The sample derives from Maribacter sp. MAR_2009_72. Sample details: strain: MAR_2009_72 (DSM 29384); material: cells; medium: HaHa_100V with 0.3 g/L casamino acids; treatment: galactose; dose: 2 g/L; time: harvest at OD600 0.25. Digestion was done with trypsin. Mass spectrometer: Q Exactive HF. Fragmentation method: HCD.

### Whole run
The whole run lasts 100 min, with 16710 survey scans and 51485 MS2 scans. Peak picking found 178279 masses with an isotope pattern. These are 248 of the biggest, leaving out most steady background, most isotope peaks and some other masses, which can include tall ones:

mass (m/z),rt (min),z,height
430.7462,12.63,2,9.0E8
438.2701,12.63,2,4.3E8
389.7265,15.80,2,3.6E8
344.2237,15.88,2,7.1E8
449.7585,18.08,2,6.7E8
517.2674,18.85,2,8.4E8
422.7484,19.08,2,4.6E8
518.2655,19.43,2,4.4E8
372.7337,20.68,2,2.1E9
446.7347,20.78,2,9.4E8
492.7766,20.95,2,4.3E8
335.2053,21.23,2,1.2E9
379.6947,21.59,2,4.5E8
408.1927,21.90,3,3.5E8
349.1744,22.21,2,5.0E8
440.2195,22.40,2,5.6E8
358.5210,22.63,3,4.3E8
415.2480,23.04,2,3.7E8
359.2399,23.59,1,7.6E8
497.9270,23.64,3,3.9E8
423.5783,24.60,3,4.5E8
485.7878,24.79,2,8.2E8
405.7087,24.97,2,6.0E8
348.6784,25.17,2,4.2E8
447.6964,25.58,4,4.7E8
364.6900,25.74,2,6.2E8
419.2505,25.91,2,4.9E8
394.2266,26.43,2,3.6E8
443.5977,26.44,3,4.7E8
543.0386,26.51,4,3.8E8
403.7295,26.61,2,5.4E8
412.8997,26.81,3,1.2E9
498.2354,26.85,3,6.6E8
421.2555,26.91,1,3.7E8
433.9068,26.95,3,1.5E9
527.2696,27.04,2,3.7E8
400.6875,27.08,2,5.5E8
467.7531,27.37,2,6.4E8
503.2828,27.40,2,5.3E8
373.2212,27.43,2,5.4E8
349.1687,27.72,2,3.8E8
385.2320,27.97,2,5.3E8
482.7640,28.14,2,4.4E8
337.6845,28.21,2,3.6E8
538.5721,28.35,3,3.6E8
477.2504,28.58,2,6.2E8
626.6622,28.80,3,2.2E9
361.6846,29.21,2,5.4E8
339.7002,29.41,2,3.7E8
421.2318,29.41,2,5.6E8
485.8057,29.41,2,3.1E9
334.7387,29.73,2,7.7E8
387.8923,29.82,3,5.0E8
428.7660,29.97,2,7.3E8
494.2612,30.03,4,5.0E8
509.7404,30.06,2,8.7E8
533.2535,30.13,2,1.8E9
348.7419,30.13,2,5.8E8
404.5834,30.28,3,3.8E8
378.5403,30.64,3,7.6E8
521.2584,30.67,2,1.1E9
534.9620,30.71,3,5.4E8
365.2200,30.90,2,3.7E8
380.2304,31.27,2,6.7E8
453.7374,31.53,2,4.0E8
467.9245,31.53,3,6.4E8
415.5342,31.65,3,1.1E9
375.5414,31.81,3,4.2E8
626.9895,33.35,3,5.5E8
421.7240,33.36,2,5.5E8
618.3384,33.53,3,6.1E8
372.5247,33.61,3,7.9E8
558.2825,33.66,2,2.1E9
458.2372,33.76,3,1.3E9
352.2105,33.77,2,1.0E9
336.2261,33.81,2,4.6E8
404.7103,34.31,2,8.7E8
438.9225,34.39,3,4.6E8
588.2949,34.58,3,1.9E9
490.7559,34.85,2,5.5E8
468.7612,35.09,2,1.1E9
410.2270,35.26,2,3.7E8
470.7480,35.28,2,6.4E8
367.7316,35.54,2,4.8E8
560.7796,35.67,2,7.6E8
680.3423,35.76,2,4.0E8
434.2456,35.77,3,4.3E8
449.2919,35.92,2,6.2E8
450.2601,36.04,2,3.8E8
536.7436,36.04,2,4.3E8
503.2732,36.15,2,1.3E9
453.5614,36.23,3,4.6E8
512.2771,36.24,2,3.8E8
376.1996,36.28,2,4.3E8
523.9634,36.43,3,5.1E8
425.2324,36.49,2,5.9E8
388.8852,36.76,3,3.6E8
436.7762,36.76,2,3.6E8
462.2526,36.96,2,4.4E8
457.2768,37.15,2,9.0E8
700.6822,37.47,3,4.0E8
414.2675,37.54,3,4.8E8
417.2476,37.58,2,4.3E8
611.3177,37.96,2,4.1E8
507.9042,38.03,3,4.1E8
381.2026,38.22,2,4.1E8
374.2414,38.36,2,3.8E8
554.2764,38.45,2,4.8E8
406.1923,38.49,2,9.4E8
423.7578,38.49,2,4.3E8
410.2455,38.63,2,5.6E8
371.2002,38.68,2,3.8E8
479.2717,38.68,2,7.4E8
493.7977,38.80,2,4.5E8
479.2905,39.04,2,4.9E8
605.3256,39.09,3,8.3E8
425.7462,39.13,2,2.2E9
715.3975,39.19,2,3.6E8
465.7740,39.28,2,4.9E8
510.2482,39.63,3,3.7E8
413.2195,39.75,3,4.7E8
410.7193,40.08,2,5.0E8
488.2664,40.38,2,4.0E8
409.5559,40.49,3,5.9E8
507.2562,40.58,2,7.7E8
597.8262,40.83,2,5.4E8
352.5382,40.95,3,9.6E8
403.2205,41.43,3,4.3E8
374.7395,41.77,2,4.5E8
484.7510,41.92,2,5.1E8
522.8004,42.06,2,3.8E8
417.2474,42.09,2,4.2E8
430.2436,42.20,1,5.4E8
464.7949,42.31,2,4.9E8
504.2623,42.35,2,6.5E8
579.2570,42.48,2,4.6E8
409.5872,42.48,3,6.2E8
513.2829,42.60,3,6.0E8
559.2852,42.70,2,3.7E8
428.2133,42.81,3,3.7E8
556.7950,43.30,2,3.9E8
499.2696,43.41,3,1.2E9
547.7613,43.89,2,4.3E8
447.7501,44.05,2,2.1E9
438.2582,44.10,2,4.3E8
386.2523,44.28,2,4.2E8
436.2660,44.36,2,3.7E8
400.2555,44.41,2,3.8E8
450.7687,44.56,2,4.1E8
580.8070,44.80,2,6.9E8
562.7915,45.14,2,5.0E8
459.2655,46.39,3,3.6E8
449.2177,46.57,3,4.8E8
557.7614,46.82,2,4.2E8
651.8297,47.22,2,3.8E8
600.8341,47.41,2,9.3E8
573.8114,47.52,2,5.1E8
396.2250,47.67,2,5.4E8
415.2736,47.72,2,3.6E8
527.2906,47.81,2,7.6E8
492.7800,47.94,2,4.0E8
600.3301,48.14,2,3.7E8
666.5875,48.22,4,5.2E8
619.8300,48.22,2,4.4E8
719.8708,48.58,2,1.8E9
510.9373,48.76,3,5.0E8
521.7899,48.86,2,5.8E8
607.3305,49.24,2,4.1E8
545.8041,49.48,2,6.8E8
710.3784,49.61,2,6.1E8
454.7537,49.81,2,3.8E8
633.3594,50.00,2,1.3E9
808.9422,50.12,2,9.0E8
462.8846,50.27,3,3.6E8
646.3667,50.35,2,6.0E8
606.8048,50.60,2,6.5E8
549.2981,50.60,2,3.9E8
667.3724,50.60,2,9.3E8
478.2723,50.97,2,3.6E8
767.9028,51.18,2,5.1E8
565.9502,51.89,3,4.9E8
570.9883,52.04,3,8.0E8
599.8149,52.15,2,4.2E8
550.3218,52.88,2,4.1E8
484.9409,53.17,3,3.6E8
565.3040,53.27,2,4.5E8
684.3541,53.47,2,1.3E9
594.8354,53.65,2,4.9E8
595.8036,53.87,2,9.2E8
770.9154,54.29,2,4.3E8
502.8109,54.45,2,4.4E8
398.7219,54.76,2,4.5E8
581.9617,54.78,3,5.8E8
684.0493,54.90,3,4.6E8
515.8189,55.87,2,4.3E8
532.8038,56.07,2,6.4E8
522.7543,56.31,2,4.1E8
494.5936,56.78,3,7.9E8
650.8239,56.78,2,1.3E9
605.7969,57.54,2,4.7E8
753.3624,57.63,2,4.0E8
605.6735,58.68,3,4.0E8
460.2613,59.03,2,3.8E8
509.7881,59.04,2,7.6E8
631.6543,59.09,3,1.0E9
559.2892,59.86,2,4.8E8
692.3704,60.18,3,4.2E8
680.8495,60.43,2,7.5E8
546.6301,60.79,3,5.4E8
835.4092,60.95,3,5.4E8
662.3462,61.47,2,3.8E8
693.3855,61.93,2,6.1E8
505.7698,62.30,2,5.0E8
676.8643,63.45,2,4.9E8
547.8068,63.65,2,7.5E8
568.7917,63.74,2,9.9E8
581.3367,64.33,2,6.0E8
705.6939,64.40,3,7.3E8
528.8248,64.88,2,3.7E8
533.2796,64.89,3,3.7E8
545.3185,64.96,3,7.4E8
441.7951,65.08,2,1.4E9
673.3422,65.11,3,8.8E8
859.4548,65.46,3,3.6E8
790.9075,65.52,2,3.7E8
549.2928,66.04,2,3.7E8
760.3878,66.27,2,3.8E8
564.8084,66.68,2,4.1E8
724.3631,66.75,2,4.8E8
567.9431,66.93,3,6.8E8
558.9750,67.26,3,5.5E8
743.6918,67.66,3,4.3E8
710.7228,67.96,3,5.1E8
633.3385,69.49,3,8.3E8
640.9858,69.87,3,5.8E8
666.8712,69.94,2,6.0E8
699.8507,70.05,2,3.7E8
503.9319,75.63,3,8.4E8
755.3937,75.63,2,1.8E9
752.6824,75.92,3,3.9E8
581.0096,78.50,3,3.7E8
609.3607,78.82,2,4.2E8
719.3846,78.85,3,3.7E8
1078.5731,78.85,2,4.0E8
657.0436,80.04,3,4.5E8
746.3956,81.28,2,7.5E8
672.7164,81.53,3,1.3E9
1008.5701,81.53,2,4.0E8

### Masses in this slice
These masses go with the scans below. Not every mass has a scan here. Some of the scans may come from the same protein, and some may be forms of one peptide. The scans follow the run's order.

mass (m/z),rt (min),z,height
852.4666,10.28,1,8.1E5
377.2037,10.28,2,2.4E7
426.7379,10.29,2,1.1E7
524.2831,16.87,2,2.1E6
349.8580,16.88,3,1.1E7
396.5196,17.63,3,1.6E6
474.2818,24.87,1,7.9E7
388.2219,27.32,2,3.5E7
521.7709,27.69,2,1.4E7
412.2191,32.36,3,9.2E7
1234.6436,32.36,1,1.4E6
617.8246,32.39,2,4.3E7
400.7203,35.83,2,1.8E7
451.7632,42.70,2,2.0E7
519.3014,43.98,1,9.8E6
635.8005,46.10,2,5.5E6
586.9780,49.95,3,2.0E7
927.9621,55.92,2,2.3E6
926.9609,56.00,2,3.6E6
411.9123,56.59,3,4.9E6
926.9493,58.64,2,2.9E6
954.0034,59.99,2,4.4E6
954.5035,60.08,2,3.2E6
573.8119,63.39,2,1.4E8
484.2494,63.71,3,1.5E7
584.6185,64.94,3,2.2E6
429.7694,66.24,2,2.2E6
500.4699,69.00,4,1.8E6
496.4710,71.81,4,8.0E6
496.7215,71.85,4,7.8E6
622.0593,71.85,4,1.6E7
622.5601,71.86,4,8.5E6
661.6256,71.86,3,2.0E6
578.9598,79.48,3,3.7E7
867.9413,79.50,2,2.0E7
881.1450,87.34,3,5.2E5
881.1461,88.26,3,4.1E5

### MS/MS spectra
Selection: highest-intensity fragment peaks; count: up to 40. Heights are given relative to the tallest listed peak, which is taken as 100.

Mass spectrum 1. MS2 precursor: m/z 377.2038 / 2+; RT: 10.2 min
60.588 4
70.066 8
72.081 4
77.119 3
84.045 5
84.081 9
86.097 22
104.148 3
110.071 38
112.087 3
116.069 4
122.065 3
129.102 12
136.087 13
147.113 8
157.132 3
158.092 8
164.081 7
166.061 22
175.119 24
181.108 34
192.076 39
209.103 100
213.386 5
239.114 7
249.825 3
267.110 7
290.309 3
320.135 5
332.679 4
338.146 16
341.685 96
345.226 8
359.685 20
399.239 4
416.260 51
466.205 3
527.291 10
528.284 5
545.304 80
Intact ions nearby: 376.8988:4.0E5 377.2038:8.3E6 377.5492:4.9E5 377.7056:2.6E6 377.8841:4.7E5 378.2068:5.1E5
Assignment: AHEAGLR
Est. probability: 99%
Protein: Small ribosomal subunit protein uS11 (rpsK, A0A1H4NCE1, Maribacter dokdonensis)
Fragment ions:
ion	m/z
y1	175.119
y3	345.226
y4	416.260
y5	545.304
y6^2	341.685
b2	209.103
b3	338.146
b5	466.205
y1-17	158.092
y4-17	399.239
y5-18	527.291
y6-18^2	332.679
b3-18	320.135
a2	181.108
int HE-28	239.114
int HE	267.110
imm. E-18	84.045
imm. L/I	86.097
imm. H	110.071
imm. R-17	112.087

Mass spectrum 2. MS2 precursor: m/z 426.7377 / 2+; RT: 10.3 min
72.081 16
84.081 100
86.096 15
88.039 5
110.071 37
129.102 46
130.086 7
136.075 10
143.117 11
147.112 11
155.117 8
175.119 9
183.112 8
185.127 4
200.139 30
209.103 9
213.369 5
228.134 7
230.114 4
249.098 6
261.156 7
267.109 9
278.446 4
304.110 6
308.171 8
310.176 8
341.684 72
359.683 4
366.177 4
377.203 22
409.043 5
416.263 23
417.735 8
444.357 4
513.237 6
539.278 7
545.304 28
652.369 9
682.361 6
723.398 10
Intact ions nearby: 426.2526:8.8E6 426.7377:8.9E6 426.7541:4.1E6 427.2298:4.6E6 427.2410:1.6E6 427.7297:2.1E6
Relative to scan 1, the neutral mass is about 99.07 Da heavier. The two peak together, so the shorter may have broken off the longer in the ion source. Recurring here: scan 1's y1, y4, y5 and y6^2. Shifted by that mass: that scan's b2 to 308.171 (b3 here).
Assignment: VAHEAGLR
Est. probability: 90%
Protein: Small ribosomal subunit protein uS11 (rpsK, A0A1H4NCE1, Maribacter dokdonensis)
Fragment ions:
ion	m/z
y1	175.119
y4	416.263
y5	545.304
y6	682.361
y6^2	341.684
y7^2	377.203
b3	308.171
a2	143.117
parent-18^2	417.735
int AH	209.103
int HE-18	249.098
int HE	267.109
imm. V	72.081
imm. L/I	86.096
imm. H	110.071

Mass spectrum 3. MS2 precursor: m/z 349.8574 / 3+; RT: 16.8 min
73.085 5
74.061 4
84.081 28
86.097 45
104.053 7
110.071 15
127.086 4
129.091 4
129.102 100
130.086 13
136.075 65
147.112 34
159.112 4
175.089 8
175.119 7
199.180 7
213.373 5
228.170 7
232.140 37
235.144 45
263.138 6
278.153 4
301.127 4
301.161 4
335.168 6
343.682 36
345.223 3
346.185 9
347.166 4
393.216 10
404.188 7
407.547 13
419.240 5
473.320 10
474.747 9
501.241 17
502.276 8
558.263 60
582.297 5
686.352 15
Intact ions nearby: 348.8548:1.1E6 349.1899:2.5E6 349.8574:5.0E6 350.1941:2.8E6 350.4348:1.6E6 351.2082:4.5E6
Assignment: VYVKGPGN(+0.98)GR
Est. probability: 99%
Protein: Small ribosomal subunit protein uS11 (rpsK, A0A1H4NCE1, Maribacter dokdonensis)
Fragment ions:
ion	m/z
y1	175.119
y2	232.140
y3	347.166
y4	404.188
y5	501.241
y6	558.263
y7	686.352
y7^2	343.682
y8^2	393.216
y9^2	474.747
b2	263.138
y7-17^2	335.168
a2	235.144
int VK	228.170
imm. K-17	84.081
imm. Y	136.075

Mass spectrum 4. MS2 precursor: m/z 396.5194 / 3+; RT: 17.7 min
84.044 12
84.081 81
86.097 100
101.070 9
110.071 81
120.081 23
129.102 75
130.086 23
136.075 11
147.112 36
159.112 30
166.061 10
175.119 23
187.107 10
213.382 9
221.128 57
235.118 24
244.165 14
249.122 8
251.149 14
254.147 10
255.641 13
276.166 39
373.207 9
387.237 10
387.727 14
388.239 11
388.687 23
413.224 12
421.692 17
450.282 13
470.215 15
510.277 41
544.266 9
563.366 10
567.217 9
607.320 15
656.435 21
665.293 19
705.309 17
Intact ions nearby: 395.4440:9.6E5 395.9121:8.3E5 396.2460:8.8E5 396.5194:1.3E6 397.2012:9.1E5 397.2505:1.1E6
Assignment: TFPHENADTR
Est. probability: 99%
Protein: Histidine biosynthesis bifunctional protein HisB (hisB, A0ABY0UDT3, Maribacter dokdonensis)
Fragment ions:
ion	m/z
y1	175.119
y2	276.166
y6	705.309
y7^2	421.692
y8^2	470.215
b2	249.122
a2	221.128
imm. E-18	84.044
imm. H	110.071
imm. F	120.081

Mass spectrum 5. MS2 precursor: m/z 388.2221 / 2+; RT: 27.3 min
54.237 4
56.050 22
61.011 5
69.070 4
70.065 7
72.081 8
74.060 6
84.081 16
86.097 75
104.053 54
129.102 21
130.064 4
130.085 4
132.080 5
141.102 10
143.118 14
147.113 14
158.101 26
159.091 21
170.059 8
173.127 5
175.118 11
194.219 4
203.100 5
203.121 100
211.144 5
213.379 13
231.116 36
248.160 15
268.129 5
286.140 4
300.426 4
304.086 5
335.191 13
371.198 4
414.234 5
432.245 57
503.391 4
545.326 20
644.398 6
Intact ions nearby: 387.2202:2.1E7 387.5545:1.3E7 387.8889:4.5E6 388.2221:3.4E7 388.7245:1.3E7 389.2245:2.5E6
Assignment: MVLPSTK
Est. probability: 99%
Protein: Histidine biosynthesis bifunctional protein HisB (hisB, A0ABY0UDT3, Maribacter dokdonensis)
Fragment ions:
ion	m/z
y1	147.113
y2	248.160
y3	335.191
y4	432.245
y5	545.326
y6	644.398
b2	231.116
y1-18	129.102
y1-17	130.085
y4-18	414.234
a2	203.121
int LP	211.144
int PST-18	268.129
int PST	286.140
imm. P	70.065
imm. V	72.081
imm. T	74.060
imm. K-17	84.081
imm. L/I	86.097
imm. M	104.053

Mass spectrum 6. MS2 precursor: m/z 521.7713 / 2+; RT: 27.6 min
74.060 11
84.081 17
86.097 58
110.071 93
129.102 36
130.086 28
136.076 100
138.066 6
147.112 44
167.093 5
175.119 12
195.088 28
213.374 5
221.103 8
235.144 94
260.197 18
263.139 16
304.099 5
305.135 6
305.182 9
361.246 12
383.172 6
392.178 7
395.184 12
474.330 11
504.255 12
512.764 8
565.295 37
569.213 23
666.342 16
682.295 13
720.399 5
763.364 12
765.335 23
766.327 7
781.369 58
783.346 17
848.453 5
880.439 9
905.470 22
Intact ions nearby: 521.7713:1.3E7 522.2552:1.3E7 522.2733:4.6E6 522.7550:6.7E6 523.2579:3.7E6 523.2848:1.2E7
Assignment: HGQMDLTIK
Est. probability: 99%
Protein: Histidine biosynthesis bifunctional protein HisB (hisB, A0ABY0UDT3, Maribacter dokdonensis)
Fragment ions:
ion	m/z
y1	147.112
y2	260.197
y3	361.246
y4	474.330
y6	720.399
y7	848.453
y8	905.470
b2	195.088
b5	569.213
b6	682.295
b7	783.346
b7^2	392.178
y1-18	129.102
y1-17	130.086
b3-18	305.135
b7-18	765.335
b7-17	766.327
b7-18^2	383.172
a2	167.093
parent-18^2	512.764
imm. T	74.060
imm. K-17	84.081
imm. L/I	86.097
imm. H	110.071
Probably co-isolated: YVDTPYGTK, charge 2, m/z 522.26; its peaks: b2 263.139, y3 305.182, y5 565.295, y6 666.342, y7 781.369, y8 880.439

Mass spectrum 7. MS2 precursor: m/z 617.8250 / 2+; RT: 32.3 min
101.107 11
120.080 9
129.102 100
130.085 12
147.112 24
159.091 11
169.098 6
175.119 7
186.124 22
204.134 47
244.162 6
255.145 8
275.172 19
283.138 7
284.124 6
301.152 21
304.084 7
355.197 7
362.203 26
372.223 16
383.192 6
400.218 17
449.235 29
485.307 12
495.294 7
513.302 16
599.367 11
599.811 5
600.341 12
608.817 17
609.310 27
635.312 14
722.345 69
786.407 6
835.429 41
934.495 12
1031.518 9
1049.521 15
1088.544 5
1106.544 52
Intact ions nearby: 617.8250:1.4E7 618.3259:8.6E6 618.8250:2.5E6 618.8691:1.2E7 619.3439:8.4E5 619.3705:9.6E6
Assignment: KGDVISWSSAGK
Est. probability: 99%
Protein: Small ribosomal subunit protein uS11 (rpsK, A0A1H4NCE1, Maribacter dokdonensis)
Fragment ions:
ion	m/z
y1	147.112
y2	204.134
y3	275.172
y4	362.203
y5	449.235
y6	635.312
y7	722.345
y8	835.429
y9	934.495
y10	1049.521
y11	1106.544
b2	186.124
b3	301.152
b4	400.218
b5	513.302
b6	600.341
b7	786.407
b10	1031.518
b11	1088.544
y1-18	129.102
y1-17	130.085
b2-17	169.098
b3-18	283.138
b3-17	284.124
b4-17	383.192
b5-18	495.294
a1	101.107
a4	372.223
a5	485.307
parent-18^2	608.817
parent-17^2	609.310
imm. W	159.091

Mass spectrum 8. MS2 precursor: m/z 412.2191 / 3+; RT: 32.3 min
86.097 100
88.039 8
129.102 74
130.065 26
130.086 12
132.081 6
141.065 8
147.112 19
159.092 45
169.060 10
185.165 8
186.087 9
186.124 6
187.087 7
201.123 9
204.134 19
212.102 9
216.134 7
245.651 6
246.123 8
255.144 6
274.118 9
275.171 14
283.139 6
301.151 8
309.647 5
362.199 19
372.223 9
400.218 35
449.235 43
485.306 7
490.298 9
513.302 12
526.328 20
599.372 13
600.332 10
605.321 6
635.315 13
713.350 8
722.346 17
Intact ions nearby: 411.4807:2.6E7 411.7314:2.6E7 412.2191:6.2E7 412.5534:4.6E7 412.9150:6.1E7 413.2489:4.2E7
Same neutral mass as scan 7, in a different charge state and at about the same time. Shared peaks include scan 7's b6, y1, y2, y3, y4, y5, y6 and y7.
Assignment: KGDVISWSSAGK
Est. probability: 99%
Protein: Small ribosomal subunit protein uS11 (rpsK, A0A1H4NCE1, Maribacter dokdonensis)
Fragment ions:
ion	m/z
y1	147.112
y2	204.134
y3	275.171
y4	362.199
y5	449.235
y6	635.315
y7	722.346
b2	186.124
b3	301.151
b4	400.218
b5	513.302
b6	600.332
y1-18	129.102
y1-17	130.086
y6-17^2	309.647
b3-18	283.139
a4	372.223
a5	485.306
int IS	201.123
int SW-28	246.123
int SW	274.118
imm. L/I	86.097
imm. D	88.039
imm. W	159.092

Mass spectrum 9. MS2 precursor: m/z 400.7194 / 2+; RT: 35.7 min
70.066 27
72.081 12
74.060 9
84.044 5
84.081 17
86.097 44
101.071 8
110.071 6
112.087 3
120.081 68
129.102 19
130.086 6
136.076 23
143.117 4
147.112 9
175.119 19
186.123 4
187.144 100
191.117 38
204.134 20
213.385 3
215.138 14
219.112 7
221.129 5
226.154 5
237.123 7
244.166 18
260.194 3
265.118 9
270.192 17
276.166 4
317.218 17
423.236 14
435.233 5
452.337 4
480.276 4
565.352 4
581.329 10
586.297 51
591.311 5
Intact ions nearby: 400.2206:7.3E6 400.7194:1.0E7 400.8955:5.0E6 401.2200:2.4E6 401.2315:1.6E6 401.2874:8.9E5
Assignment: AFTYLGK with an M+1 precursor
Est. probability: 90%
Protein: Histidine biosynthesis bifunctional protein HisB (hisB, A0ABY0UDT3, Maribacter dokdonensis)
Fragment ions:
ion	m/z
y1	147.112
y2	204.134
y3	317.218
y4	480.276
y5	581.329
b2	219.112
y1-18	129.102
y1-17	130.086
y2-18	186.123
a2	191.117
imm. T	74.060
imm. K-17	84.081
imm. L/I	86.097
imm. F	120.081
imm. Y	136.076

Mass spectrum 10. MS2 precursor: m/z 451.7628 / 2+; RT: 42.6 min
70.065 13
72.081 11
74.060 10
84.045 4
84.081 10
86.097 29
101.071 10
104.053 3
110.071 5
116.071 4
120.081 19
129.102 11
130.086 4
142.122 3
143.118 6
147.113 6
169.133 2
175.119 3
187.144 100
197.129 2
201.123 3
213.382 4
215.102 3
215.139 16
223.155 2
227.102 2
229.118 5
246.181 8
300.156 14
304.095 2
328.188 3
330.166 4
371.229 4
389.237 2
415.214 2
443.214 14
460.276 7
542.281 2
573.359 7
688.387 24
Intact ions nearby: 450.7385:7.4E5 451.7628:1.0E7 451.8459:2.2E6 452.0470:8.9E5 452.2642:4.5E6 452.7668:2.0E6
Assignment: LTDIELAK
Est. probability: 75%
Protein: a variant or close relative of Histidine biosynthesis bifunctional protein HisB (hisB, A0ABY0UDT3, Maribacter dokdonensis), if the peptide is right
Fragment ions:
ion	m/z
y1	147.113
y4	460.276
y5	573.359
y6	688.387
b2	215.139
b3	330.166
y1-18	129.102
y1-17	130.086
y2-17	201.123
b2-18	197.129
a2	187.144
int DI	229.118
imm. T	74.060
imm. E-18	84.045
imm. K-17	84.081
imm. L/I	86.097

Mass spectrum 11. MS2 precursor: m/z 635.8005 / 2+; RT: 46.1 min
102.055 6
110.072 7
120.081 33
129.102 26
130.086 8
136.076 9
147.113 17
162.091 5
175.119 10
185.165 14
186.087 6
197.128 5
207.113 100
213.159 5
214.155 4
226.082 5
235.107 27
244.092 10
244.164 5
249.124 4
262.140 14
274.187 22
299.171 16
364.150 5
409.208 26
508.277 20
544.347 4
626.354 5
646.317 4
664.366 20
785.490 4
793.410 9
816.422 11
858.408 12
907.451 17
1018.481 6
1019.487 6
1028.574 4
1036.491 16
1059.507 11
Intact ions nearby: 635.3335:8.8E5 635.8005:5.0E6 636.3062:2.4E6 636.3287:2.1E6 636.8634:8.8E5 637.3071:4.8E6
Assignment: SFENEGVVFDK
Est. probability: 99%
Protein: Histidine biosynthesis bifunctional protein HisB (hisB, A0ABY0UDT3, Maribacter dokdonensis)
Fragment ions:
ion	m/z
y1	147.113
y2	262.140
y3	409.208
y4	508.277
y6	664.366
y7	793.410
y8	907.451
y9	1036.491
b2	235.107
b3	364.150
y1-18	129.102
y1-17	130.086
y9-18	1018.481
a2	207.113
int EN-18	226.082
int EN	244.092
imm. E	102.055
imm. F	120.081
y9-18 13C	1019.487

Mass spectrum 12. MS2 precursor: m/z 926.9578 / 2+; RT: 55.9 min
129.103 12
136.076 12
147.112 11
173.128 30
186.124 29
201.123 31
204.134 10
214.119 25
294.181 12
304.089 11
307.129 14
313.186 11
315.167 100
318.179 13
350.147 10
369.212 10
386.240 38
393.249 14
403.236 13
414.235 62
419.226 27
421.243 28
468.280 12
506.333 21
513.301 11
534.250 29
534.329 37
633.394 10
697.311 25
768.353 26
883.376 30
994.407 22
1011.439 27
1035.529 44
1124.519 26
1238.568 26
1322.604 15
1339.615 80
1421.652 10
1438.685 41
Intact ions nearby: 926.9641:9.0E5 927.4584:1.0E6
Assignment: SLNVVTNLQDAYDTNGK with an M+1 precursor
Est. probability: 99%
Fragment ions:
ion	m/z
y1	147.112
y2	204.134
y3	318.179
y4	419.226
y5	534.250
y6	697.311
y7	768.353
y8	883.376
y9	1011.439
y10	1124.519
y11	1238.568
y12	1339.615
y13	1438.685
b2	201.123
b3	315.167
b4	414.235
b5	513.301
y1-18	129.103
y2-18	186.124
y9-17	994.407
y12-17	1322.604
y13-17	1421.652
a2	173.128
a4	386.240
int NV	214.119
int NVV	313.186
imm. Y	136.076

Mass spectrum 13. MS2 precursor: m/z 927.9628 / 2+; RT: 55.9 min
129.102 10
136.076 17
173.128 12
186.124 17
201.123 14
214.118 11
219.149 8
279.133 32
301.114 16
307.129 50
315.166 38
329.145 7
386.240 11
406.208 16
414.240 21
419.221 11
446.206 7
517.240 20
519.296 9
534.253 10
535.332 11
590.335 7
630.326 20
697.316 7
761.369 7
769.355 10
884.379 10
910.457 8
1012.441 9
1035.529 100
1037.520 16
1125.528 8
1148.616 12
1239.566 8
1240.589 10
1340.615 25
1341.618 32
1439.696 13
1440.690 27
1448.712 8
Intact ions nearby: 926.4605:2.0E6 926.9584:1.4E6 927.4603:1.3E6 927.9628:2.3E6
Assignment: SLNVVTN(+0.98)LQDAYDTNGK with an M+2 precursor
Est. probability: 65%
Also possible: SLNVVTNLQDAYDTNGK with an M+3 precursor 15%; SLNVVTNLQ(+0.98)DAYDTNGK with an M+2 precursor 10%
A deamidated peptide is hard to tell from a heavier isotope of the unmodified one.
Fragment ions (first sequence):
ion	m/z
y4	419.221
y5	534.253
y6	697.316
y11	1239.566
y12	1340.615
b2	201.123
b3	315.166
b4	414.240
y1-18	129.102
y2-18	186.124
y14-17^2	761.369
a2	173.128
a4	386.240
imm. Y	136.076
y12 13C	1341.618

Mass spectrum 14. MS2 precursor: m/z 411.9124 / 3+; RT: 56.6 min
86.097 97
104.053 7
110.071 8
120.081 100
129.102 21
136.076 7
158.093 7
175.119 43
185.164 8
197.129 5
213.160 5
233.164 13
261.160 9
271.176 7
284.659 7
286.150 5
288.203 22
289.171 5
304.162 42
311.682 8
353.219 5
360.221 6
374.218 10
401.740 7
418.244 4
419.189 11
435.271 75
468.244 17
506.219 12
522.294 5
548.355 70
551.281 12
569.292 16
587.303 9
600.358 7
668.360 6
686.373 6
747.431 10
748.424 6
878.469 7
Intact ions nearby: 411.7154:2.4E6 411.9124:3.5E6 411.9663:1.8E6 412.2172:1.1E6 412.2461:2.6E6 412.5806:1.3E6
Assignment: ELKDTVLFLR
Est. probability: 99%
Fragment ions:
ion	m/z
y1	175.119
y2	288.203
y3	435.271
y4	548.355
b5	587.303
b6	686.373
y1-17	158.093
y2-17	271.176
y3-17	418.244
b3-18	353.219
b4-18	468.244
b5-18	569.292
b6-18	668.360
int LF-28	233.164
int LF	261.160
imm. L/I	86.097
imm. F	120.081
Probably co-isolated: VLIHHFMLFSDER, charge 4, m/z 411.71; its peaks: b2 213.160, y2 304.162, y3 419.189, y4 506.219, b5 600.358, b6 747.431, b7 878.469

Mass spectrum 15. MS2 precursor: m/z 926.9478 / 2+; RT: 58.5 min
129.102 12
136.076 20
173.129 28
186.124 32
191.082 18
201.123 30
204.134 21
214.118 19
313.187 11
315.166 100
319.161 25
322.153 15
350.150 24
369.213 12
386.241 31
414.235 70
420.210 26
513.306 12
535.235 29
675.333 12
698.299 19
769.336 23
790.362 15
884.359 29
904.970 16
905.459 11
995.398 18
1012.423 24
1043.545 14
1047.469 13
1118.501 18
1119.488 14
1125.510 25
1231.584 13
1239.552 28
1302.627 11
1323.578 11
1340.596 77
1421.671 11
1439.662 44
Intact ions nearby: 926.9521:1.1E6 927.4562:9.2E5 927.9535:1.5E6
Assignment: SLNVVTNLQDAYDTN(+0.98)GK
Est. probability: 99%
Fragment ions:
ion	m/z
y2	204.134
y3	319.161
y4	420.210
y5	535.235
y6	698.299
y7	769.336
y8	884.359
y9	1012.423
y10	1125.510
y11	1239.552
y12	1340.596
y13	1439.662
b2	201.123
b3	315.166
b4	414.235
b5	513.306
y1-18	129.102
y2-18	186.124
y9-17	995.398
y12-17	1323.578
a2	173.129
a4	386.241
int NV	214.118
int NVV	313.187
imm. Y	136.076

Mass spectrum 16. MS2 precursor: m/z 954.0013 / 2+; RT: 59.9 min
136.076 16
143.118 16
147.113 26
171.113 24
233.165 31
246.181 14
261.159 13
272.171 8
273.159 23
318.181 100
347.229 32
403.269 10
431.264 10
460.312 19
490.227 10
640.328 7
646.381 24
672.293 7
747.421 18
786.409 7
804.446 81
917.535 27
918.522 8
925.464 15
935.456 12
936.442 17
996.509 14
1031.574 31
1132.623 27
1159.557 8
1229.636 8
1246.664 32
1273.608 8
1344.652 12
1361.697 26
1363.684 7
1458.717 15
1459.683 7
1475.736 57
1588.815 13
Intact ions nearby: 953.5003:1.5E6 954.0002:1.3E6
Assignment: GIFINDNTNLGTGEITVK with an M+1 precursor
Est. probability: 99%
Protein: Histidine biosynthesis bifunctional protein HisB (hisB, A0ABY0UDT3, Maribacter dokdonensis)
Fragment ions:
ion	m/z
y1	147.113
y2	246.181
y3	347.229
y4	460.312
y6	646.381
y7	747.421
y8	804.446
y9	917.535
y10	1031.574
y11	1132.623
y12	1246.664
y13	1361.697
y14	1475.736
y15	1588.815
b2	171.113
b3	318.181
b4	431.264
y12-17	1229.636
y13-17	1344.652
y14-17	1458.717
a2	143.118
a4	403.269
int IF-28	233.165
int IF	261.159
int FIND	490.227

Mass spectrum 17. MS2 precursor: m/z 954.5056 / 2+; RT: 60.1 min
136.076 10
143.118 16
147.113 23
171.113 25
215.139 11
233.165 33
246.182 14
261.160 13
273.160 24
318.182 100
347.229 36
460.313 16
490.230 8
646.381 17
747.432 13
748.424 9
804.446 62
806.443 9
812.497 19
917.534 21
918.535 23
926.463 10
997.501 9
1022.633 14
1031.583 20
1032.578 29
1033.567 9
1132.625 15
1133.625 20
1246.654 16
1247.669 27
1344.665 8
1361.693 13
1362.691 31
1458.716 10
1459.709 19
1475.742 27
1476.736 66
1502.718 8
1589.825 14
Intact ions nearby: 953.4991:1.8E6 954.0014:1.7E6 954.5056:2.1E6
Assignment: GIFINDNTNLGTGEITVK with an M+2 precursor
Est. probability: 98%
Protein: Histidine biosynthesis bifunctional protein HisB (hisB, A0ABY0UDT3, Maribacter dokdonensis)
Fragment ions:
ion	m/z
y1	147.113
y2	246.182
y3	347.229
y4	460.313
y6	646.381
y7	747.432
y8	804.446
y9	917.534
y10	1031.583
y11	1132.625
y12	1246.654
y13	1361.693
y14	1475.742
b2	171.113
b3	318.182
y13-17	1344.665
y14-17	1458.716
a2	143.118
int IT	215.139
int IF-28	233.165
int IF	261.160
int FIND	490.230
y9 13C	918.535
y10 13C	1032.578
y11 13C	1133.625
y13 13C	1362.691
y14-17 13C	1459.709
y14 13C	1476.736

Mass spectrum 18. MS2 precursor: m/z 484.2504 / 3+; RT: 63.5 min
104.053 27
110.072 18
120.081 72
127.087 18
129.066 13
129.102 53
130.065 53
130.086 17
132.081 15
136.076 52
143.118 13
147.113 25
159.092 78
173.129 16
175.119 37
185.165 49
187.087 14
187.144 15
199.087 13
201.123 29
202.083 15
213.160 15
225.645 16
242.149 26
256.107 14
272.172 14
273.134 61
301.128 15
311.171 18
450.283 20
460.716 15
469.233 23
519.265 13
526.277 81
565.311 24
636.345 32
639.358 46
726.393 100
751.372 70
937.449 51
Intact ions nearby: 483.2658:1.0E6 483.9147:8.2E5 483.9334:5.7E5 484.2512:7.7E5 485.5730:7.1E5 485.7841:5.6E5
Assignment: NWLVWDADFKR with an M+1 precursor
Est. probability: 99%
Protein: Histidine biosynthesis bifunctional protein HisB (hisB, A0ABY0UDT3, Maribacter dokdonensis)
Fragment ions:
ion	m/z
y1	175.119
y3	450.283
y3^2	225.645
y4	565.311
y5	636.345
y6	751.372
y7	937.449
y7^2	469.233
b2	301.128
y7-17^2	460.716
a2	273.134
imm. F	120.081
imm. W	159.092

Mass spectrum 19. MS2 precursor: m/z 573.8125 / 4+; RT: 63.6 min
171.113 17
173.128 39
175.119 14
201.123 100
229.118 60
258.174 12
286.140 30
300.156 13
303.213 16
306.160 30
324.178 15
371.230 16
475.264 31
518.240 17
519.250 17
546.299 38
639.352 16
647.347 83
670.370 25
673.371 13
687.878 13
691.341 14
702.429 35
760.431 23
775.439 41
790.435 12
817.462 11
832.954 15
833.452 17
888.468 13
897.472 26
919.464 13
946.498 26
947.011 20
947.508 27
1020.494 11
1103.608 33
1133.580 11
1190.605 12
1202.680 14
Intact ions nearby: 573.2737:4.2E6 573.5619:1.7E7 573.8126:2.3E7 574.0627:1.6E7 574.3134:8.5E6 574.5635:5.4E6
Assignment: VEGLVEDPIHVTEIITAGDRK with an M+1 precursor
Est. probability: 99%
Fragment ions:
ion	m/z
y2	303.213
y4	475.264
y5	546.299
y6	647.347
y6^2	324.178
y7	760.431
y10	1103.608
y11	1202.680
y12^2	670.370
y14^2	775.439
y15^2	832.954
y16^2	897.472
y17^2	947.011
b2	229.118
b3	286.140
y16-18^2	888.468
a2	201.123
int GL	171.113
int EGL	300.156
y15^2 13C	833.452
y17^2 13C	947.508

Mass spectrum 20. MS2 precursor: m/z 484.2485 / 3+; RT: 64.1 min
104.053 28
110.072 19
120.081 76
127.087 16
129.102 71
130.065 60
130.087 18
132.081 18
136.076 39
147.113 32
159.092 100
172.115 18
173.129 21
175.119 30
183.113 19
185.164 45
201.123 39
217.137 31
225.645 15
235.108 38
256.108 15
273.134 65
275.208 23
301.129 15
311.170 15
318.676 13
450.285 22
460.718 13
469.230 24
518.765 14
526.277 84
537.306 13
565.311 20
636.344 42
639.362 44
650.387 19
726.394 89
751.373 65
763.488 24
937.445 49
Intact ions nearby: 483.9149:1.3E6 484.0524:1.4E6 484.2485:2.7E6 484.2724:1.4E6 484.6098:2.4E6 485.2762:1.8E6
Assignment: NWLVWDADFKR with an M+1 precursor
Est. probability: 99%
Protein: Histidine biosynthesis bifunctional protein HisB (hisB, A0ABY0UDT3, Maribacter dokdonensis)
Fragment ions:
ion	m/z
y1	175.119
y3	450.285
y3^2	225.645
y4	565.311
y5	636.344
y5^2	318.676
y6	751.373
y7	937.445
y7^2	469.230
y8^2	518.765
b2	301.129
y7-17^2	460.718
a2	273.134
imm. F	120.081
imm. W	159.092

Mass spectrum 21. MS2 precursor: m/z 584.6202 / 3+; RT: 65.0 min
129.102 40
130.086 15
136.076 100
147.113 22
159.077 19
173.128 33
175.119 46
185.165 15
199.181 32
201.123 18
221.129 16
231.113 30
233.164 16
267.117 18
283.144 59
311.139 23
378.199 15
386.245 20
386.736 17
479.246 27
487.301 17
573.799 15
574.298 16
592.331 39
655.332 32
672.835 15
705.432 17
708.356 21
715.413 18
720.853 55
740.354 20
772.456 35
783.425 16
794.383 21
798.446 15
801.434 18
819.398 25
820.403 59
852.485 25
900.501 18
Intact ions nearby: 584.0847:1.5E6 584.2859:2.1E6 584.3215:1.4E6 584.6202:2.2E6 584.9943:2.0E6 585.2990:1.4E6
Assignment: TGLAFFDHM(+15.99)LDQLAR with an M+1 precursor
Est. probability: 55%
Protein: Histidine biosynthesis bifunctional protein HisB (hisB, A0ABY0UDT3, Maribacter dokdonensis), if the peptide is right
Fragment ions:
ion	m/z
y1	175.119
y4	487.301
y6	715.413
y12^2	740.354
b2	159.077
y7-64	798.446
y12-64^2	708.356

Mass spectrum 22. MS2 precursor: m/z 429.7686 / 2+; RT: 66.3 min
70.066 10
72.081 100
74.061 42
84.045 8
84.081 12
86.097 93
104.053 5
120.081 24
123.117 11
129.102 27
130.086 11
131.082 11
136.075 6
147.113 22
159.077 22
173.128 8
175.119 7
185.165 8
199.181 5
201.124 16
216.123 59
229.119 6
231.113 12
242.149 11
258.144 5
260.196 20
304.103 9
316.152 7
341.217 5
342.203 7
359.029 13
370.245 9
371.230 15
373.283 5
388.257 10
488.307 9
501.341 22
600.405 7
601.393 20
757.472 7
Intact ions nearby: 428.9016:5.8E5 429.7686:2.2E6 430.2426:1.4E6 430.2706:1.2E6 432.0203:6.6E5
Assignment: TGVLDLLK
Est. probability: 99%
Fragment ions:
ion	m/z
y1	147.113
y2	260.196
y3	373.283
y4	488.307
y5	601.393
y7	757.472
b2	159.077
b3	258.144
b4	371.230
y1-18	129.102
y1-17	130.086
y7-18^2	370.245
a1	74.061
a2	131.082
int LD-28	201.124
int LD	229.119
int LDL	342.203
imm. V	72.081
imm. K-17	84.081
imm. L/I	86.097

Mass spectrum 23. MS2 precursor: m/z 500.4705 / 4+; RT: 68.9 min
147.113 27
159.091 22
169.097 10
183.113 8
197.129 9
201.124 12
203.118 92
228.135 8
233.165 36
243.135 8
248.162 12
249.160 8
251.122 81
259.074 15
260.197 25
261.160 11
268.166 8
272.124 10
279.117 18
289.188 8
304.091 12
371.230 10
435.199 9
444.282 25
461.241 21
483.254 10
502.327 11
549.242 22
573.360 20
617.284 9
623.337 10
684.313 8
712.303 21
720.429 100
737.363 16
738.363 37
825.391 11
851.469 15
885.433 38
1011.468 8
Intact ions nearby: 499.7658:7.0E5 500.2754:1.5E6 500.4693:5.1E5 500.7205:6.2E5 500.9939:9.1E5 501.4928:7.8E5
Assignment: EM(+15.99)VGDMPTEMFHHFFK
Est. probability: 45%
Also possible: EMVGDMPTEM(+15.99)FHHFFK 10%; EMVGDM(+15.99)PTEMFHHFFK 5%
Localization is not certain.
Protein: Histidine biosynthesis bifunctional protein HisB (hisB, A0ABY0UDT3, Maribacter dokdonensis), if the peptide is right
Fragment ions (first sequence):
ion	m/z
y1	147.113
b2-18	259.074
Probably co-isolated: FMFAIELK, charge 2, m/z 499.77; its peaks: y2 260.197, b2 279.117, y4 502.327, y5 573.360, y6 720.429, y7 851.469

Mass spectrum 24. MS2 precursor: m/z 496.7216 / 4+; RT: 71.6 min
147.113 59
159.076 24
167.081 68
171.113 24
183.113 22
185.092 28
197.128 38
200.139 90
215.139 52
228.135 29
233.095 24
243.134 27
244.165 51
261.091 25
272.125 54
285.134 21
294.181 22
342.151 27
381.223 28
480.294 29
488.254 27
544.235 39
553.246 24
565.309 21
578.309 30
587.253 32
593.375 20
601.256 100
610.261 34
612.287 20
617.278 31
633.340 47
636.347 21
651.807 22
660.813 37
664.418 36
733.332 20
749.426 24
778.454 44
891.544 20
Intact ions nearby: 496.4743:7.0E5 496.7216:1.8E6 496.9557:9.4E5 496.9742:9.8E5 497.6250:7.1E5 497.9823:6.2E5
Assignment: EMVGDMPTEMFHHFFK with an M+1 precursor
Est. probability: 90%
Protein: Histidine biosynthesis bifunctional protein HisB (hisB, A0ABY0UDT3, Maribacter dokdonensis)
Fragment ions:
ion	m/z
y1	147.113
y2	294.181
y4	578.309
y9^2	612.287
y10^2	660.813
b2	261.091
y8-17^2	553.246
y10-18^2	651.807
b3-18	342.151
a2	233.095
int VGD	272.125

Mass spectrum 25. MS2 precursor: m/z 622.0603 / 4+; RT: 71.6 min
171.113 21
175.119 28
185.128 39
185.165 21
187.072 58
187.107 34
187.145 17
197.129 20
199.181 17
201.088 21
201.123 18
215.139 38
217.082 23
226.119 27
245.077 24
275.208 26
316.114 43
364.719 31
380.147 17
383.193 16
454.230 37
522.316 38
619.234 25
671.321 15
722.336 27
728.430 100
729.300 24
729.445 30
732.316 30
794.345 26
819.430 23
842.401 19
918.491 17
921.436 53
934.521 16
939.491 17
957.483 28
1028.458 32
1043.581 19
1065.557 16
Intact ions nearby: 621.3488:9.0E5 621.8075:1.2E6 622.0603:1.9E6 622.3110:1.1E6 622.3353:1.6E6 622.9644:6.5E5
Assignment: ADELAAETIQHMMSEVPQLDKK with an M+1 precursor
Est. probability: 90%
Fragment ions:
ion	m/z
y2	275.208
y6	728.430
y6^2	364.719
y9	1043.581
y16^2	957.483
b2	187.072
b3	316.114
y3-17^2	187.107
int EVPQ	454.230

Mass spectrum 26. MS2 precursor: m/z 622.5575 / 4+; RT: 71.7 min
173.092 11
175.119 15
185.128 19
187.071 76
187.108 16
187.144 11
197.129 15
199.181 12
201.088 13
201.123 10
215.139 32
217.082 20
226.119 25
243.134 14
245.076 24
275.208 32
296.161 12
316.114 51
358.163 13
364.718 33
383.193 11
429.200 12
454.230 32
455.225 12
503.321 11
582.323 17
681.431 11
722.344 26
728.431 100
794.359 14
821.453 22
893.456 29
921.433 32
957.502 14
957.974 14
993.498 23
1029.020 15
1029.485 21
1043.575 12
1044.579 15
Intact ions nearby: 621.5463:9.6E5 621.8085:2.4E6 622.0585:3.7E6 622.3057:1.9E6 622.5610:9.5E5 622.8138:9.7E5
Assignment: ADELAAETIQ(+0.98)HMMSEVPQLDKK with an M+2 precursor
Est. probability: 85%
Fragment ions:
ion	m/z
y2	275.208
y4	503.321
y6	728.431
y6^2	364.718
y9	1043.575
y15^2	893.456
y16^2	957.974
y17^2	993.498
y18^2	1029.020
b2	187.071
b3	316.114
b4	429.200
y3-17^2	187.108
int AE-28	173.092
int LA	185.128
int TI-28	187.144
int VP	197.129
int AE	201.088
int TI	215.139
int SE	217.082
int PQ	226.119
int EL	243.134
int DE	245.076
int DEL	358.163
int EVPQ	454.230
int PQLDK	582.323
y9 13C	1044.579

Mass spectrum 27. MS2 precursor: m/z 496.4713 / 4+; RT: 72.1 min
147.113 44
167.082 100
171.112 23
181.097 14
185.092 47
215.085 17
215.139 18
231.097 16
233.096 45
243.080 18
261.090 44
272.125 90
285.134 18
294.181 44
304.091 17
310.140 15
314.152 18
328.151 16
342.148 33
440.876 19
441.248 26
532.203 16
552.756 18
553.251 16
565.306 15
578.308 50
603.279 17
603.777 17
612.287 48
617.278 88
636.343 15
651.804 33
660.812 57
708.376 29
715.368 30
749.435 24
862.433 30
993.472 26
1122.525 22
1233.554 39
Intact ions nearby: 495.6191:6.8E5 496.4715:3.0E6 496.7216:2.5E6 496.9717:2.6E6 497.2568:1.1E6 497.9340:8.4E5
Assignment: EMVGDMPTEMFHHFFK
Est. probability: 99%
Protein: Histidine biosynthesis bifunctional protein HisB (hisB, A0ABY0UDT3, Maribacter dokdonensis)
Fragment ions:
ion	m/z
y1	147.113
y2	294.181
y3	441.248
y4	578.308
y5	715.368
y6	862.433
y7	993.472
y8	1122.525
y9^2	612.287
y10^2	660.812
y10^3	440.876
b2	261.090
b5	532.203
y8-18^2	552.756
y8-17^2	553.251
y9-18^2	603.279
y9-17^2	603.777
y10-18^2	651.804
b2-18	243.080
b3-18	342.148
a2	233.096
int TE	231.097
int VGD	272.125
int FH	285.134
int PTE-18	310.140
int PTE	328.151

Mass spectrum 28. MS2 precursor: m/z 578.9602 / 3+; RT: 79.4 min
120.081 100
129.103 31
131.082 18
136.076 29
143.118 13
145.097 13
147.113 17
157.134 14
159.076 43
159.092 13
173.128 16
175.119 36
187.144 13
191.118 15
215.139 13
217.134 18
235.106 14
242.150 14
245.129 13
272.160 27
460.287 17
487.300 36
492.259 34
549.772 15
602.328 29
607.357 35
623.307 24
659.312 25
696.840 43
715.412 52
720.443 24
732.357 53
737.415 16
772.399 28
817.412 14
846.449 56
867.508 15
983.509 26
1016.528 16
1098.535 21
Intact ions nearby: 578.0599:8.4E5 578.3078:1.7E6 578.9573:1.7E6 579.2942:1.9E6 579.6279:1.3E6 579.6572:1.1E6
Assignment: TGLAFFDHMLDQLAR
Est. probability: 99%
Protein: Histidine biosynthesis bifunctional protein HisB (hisB, A0ABY0UDT3, Maribacter dokdonensis)
Fragment ions:
ion	m/z
y1	175.119
y4	487.300
y5	602.328
y6	715.412
y7	846.449
y8	983.509
y8^2	492.259
y9	1098.535
y9^2	549.772
y10^2	623.307
y11^2	696.840
y12^2	732.357
y14^2	817.412
b2	159.076
b3	272.160
a2	131.082
int QL	242.150
imm. F	120.081

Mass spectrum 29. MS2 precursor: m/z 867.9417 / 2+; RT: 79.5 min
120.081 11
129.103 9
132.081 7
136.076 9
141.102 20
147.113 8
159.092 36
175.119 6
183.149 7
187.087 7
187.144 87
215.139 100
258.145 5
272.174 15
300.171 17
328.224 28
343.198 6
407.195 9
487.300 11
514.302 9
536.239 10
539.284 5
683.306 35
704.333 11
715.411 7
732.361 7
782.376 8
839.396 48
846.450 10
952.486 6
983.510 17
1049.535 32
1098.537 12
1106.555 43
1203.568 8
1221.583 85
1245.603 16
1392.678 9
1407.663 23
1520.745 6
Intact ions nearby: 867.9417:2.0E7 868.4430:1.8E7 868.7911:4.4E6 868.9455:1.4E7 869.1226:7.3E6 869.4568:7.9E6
Same neutral mass as scan 28, in a different charge state and at about the same time. Shared peaks include that scan's y1, y4, y6, y7, y8, y9 and y12^2.
Assignment: TGLAFFDHMLDQLAR
Est. probability: 85%
Protein: Histidine biosynthesis bifunctional protein HisB (hisB, A0ABY0UDT3, Maribacter dokdonensis)
Fragment ions:
ion	m/z
y1	175.119
y4	487.300
y6	715.411
y7	846.450
y8	983.510
y9	1098.537
y10	1245.603
y11	1392.678
y12^2	732.361
b4	343.198
imm. F	120.081

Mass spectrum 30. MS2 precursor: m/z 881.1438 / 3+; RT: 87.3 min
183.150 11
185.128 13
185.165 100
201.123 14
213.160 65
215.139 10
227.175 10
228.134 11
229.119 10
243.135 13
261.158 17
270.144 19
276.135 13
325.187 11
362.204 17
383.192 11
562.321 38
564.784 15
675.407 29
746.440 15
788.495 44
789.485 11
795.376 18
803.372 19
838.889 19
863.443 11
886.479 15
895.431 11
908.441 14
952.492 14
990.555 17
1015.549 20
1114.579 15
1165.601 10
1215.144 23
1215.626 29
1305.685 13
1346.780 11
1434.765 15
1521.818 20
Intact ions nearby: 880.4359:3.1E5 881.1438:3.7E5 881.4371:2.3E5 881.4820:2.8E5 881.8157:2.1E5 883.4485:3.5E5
Assignment: VIVDSVGEAHVTASFNNIIISLTNK
Est. probability: 75%
Also possible: VIVDSVGEAHISASFNNIIISLTNK 15%
More than one peptide fits the precursor and some of the fragments.
Fragment ions (first sequence):
ion	m/z
y2	261.158
y3	362.204
y5	562.321
y6	675.407
y7	788.495
y16^2	886.479
y22^2	1165.601
y23^2	1215.144
b2	213.160
a2	185.165
int VT	201.123
int LT	215.139
int II	227.175
int NI	228.134

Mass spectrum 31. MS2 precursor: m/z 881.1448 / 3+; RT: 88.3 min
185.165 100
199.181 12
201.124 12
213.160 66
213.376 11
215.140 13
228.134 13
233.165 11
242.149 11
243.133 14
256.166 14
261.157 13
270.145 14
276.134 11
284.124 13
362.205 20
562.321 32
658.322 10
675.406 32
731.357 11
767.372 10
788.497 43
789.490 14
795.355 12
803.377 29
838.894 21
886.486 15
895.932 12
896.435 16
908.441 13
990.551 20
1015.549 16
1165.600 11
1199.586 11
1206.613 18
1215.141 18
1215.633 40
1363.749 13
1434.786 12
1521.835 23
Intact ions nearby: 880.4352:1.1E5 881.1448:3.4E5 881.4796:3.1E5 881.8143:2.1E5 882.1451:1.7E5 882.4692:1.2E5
Assignment: VIVDSVGEAHVTASFNNIIISLTNK
Est. probability: 70%
Also possible: VIVDSVGEAHISASFNNIIISLTNK 20%
More than one peptide fits the precursor and some of the fragments.
Fragment ions (first sequence):
ion	m/z
y2	261.157
y3	362.205
y5	562.321
y6	675.406
y7	788.497
y12	1363.749
y13	1434.786
y16^2	886.486
y22^2	1165.600
y23^2	1215.141
b2	213.160
y23-17^2	1206.613
a2	185.165
int VT	201.124
int LT	215.140
int NI	228.134
y23^2 13C	1215.633

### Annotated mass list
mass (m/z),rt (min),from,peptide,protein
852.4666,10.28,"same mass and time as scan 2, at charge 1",VAHEAGLR,rpsK
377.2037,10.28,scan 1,AHEAGLR,rpsK
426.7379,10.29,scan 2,VAHEAGLR,rpsK
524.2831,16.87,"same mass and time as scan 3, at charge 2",VYVKGPGN(+0.98)GR,rpsK
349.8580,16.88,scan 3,VYVKGPGN(+0.98)GR,rpsK
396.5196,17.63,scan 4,TFPHENADTR,hisB
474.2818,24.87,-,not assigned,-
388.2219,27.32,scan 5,MVLPSTK,hisB
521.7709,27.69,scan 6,HGQMDLTIK,hisB
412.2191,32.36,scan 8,KGDVISWSSAGK,rpsK
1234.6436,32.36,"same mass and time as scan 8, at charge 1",KGDVISWSSAGK,rpsK
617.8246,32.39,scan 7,KGDVISWSSAGK,rpsK
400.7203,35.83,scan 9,AFTYLGK with an M+1 precursor,hisB
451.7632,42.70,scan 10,LTDIELAK (uncertain),"a variant or close relative of hisB, if the peptide is right"
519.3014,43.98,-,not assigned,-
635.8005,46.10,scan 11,SFENEGVVFDK,hisB
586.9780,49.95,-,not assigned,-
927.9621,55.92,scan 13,SLNVVTN(+0.98)LQDAYDTNGK with an M+2 precursor (uncertain),-
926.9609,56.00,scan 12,SLNVVTNLQDAYDTNGK with an M+1 precursor,-
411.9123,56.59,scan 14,ELKDTVLFLR,-
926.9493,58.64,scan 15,SLNVVTNLQDAYDTN(+0.98)GK,-
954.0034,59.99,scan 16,GIFINDNTNLGTGEITVK with an M+1 precursor,hisB
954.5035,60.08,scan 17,GIFINDNTNLGTGEITVK with an M+2 precursor,hisB
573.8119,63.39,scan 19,VEGLVEDPIHVTEIITAGDRK with an M+1 precursor,-
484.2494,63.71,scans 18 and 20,NWLVWDADFKR with an M+1 precursor,hisB
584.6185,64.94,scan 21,TGLAFFDHM(+15.99)LDQLAR with an M+1 precursor (uncertain),"hisB, if the peptide is right"
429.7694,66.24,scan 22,TGVLDLLK,-
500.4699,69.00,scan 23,EM(+15.99)VGDMPTEMFHHFFK (only a guess),"hisB, if the peptide is right"
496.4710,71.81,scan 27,EMVGDMPTEMFHHFFK,hisB
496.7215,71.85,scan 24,EMVGDMPTEMFHHFFK with an M+1 precursor,hisB
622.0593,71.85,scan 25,ADELAAETIQHMMSEVPQLDKK with an M+1 precursor,-
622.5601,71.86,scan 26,ADELAAETIQ(+0.98)HMMSEVPQLDKK with an M+2 precursor,-
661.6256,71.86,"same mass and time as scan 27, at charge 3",EMVGDMPTEMFHHFFK,hisB
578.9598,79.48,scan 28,TGLAFFDHMLDQLAR,hisB
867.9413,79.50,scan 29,TGLAFFDHMLDQLAR,hisB
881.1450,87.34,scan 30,VIVDSVGEAHVTASFNNIIISLTNK (uncertain),-
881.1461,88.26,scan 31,VIVDSVGEAHVTASFNNIIISLTNK (uncertain),-

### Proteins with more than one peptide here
- Scans 1, 2, 3, 7 and 8: 4 peptides of Small ribosomal subunit protein uS11 (rpsK, A0A1H4NCE1, Maribacter dokdonensis). These scans cover residues 39-50, 74-81 and 85-94 of its 130 residues.
- Scans 4, 5, 6, 9, 11, 16, 17, 18, 20, 24, 27, 28 and 29: 9 peptides of Histidine biosynthesis bifunctional protein HisB (hisB, A0ABY0UDT3, Maribacter dokdonensis). These scans cover residues 35-41, 79-89, 95-104, 144-161, 217-240, 298-324 and 369-375 of its 378 residues. Scans 10, 21 and 23 may belong here too.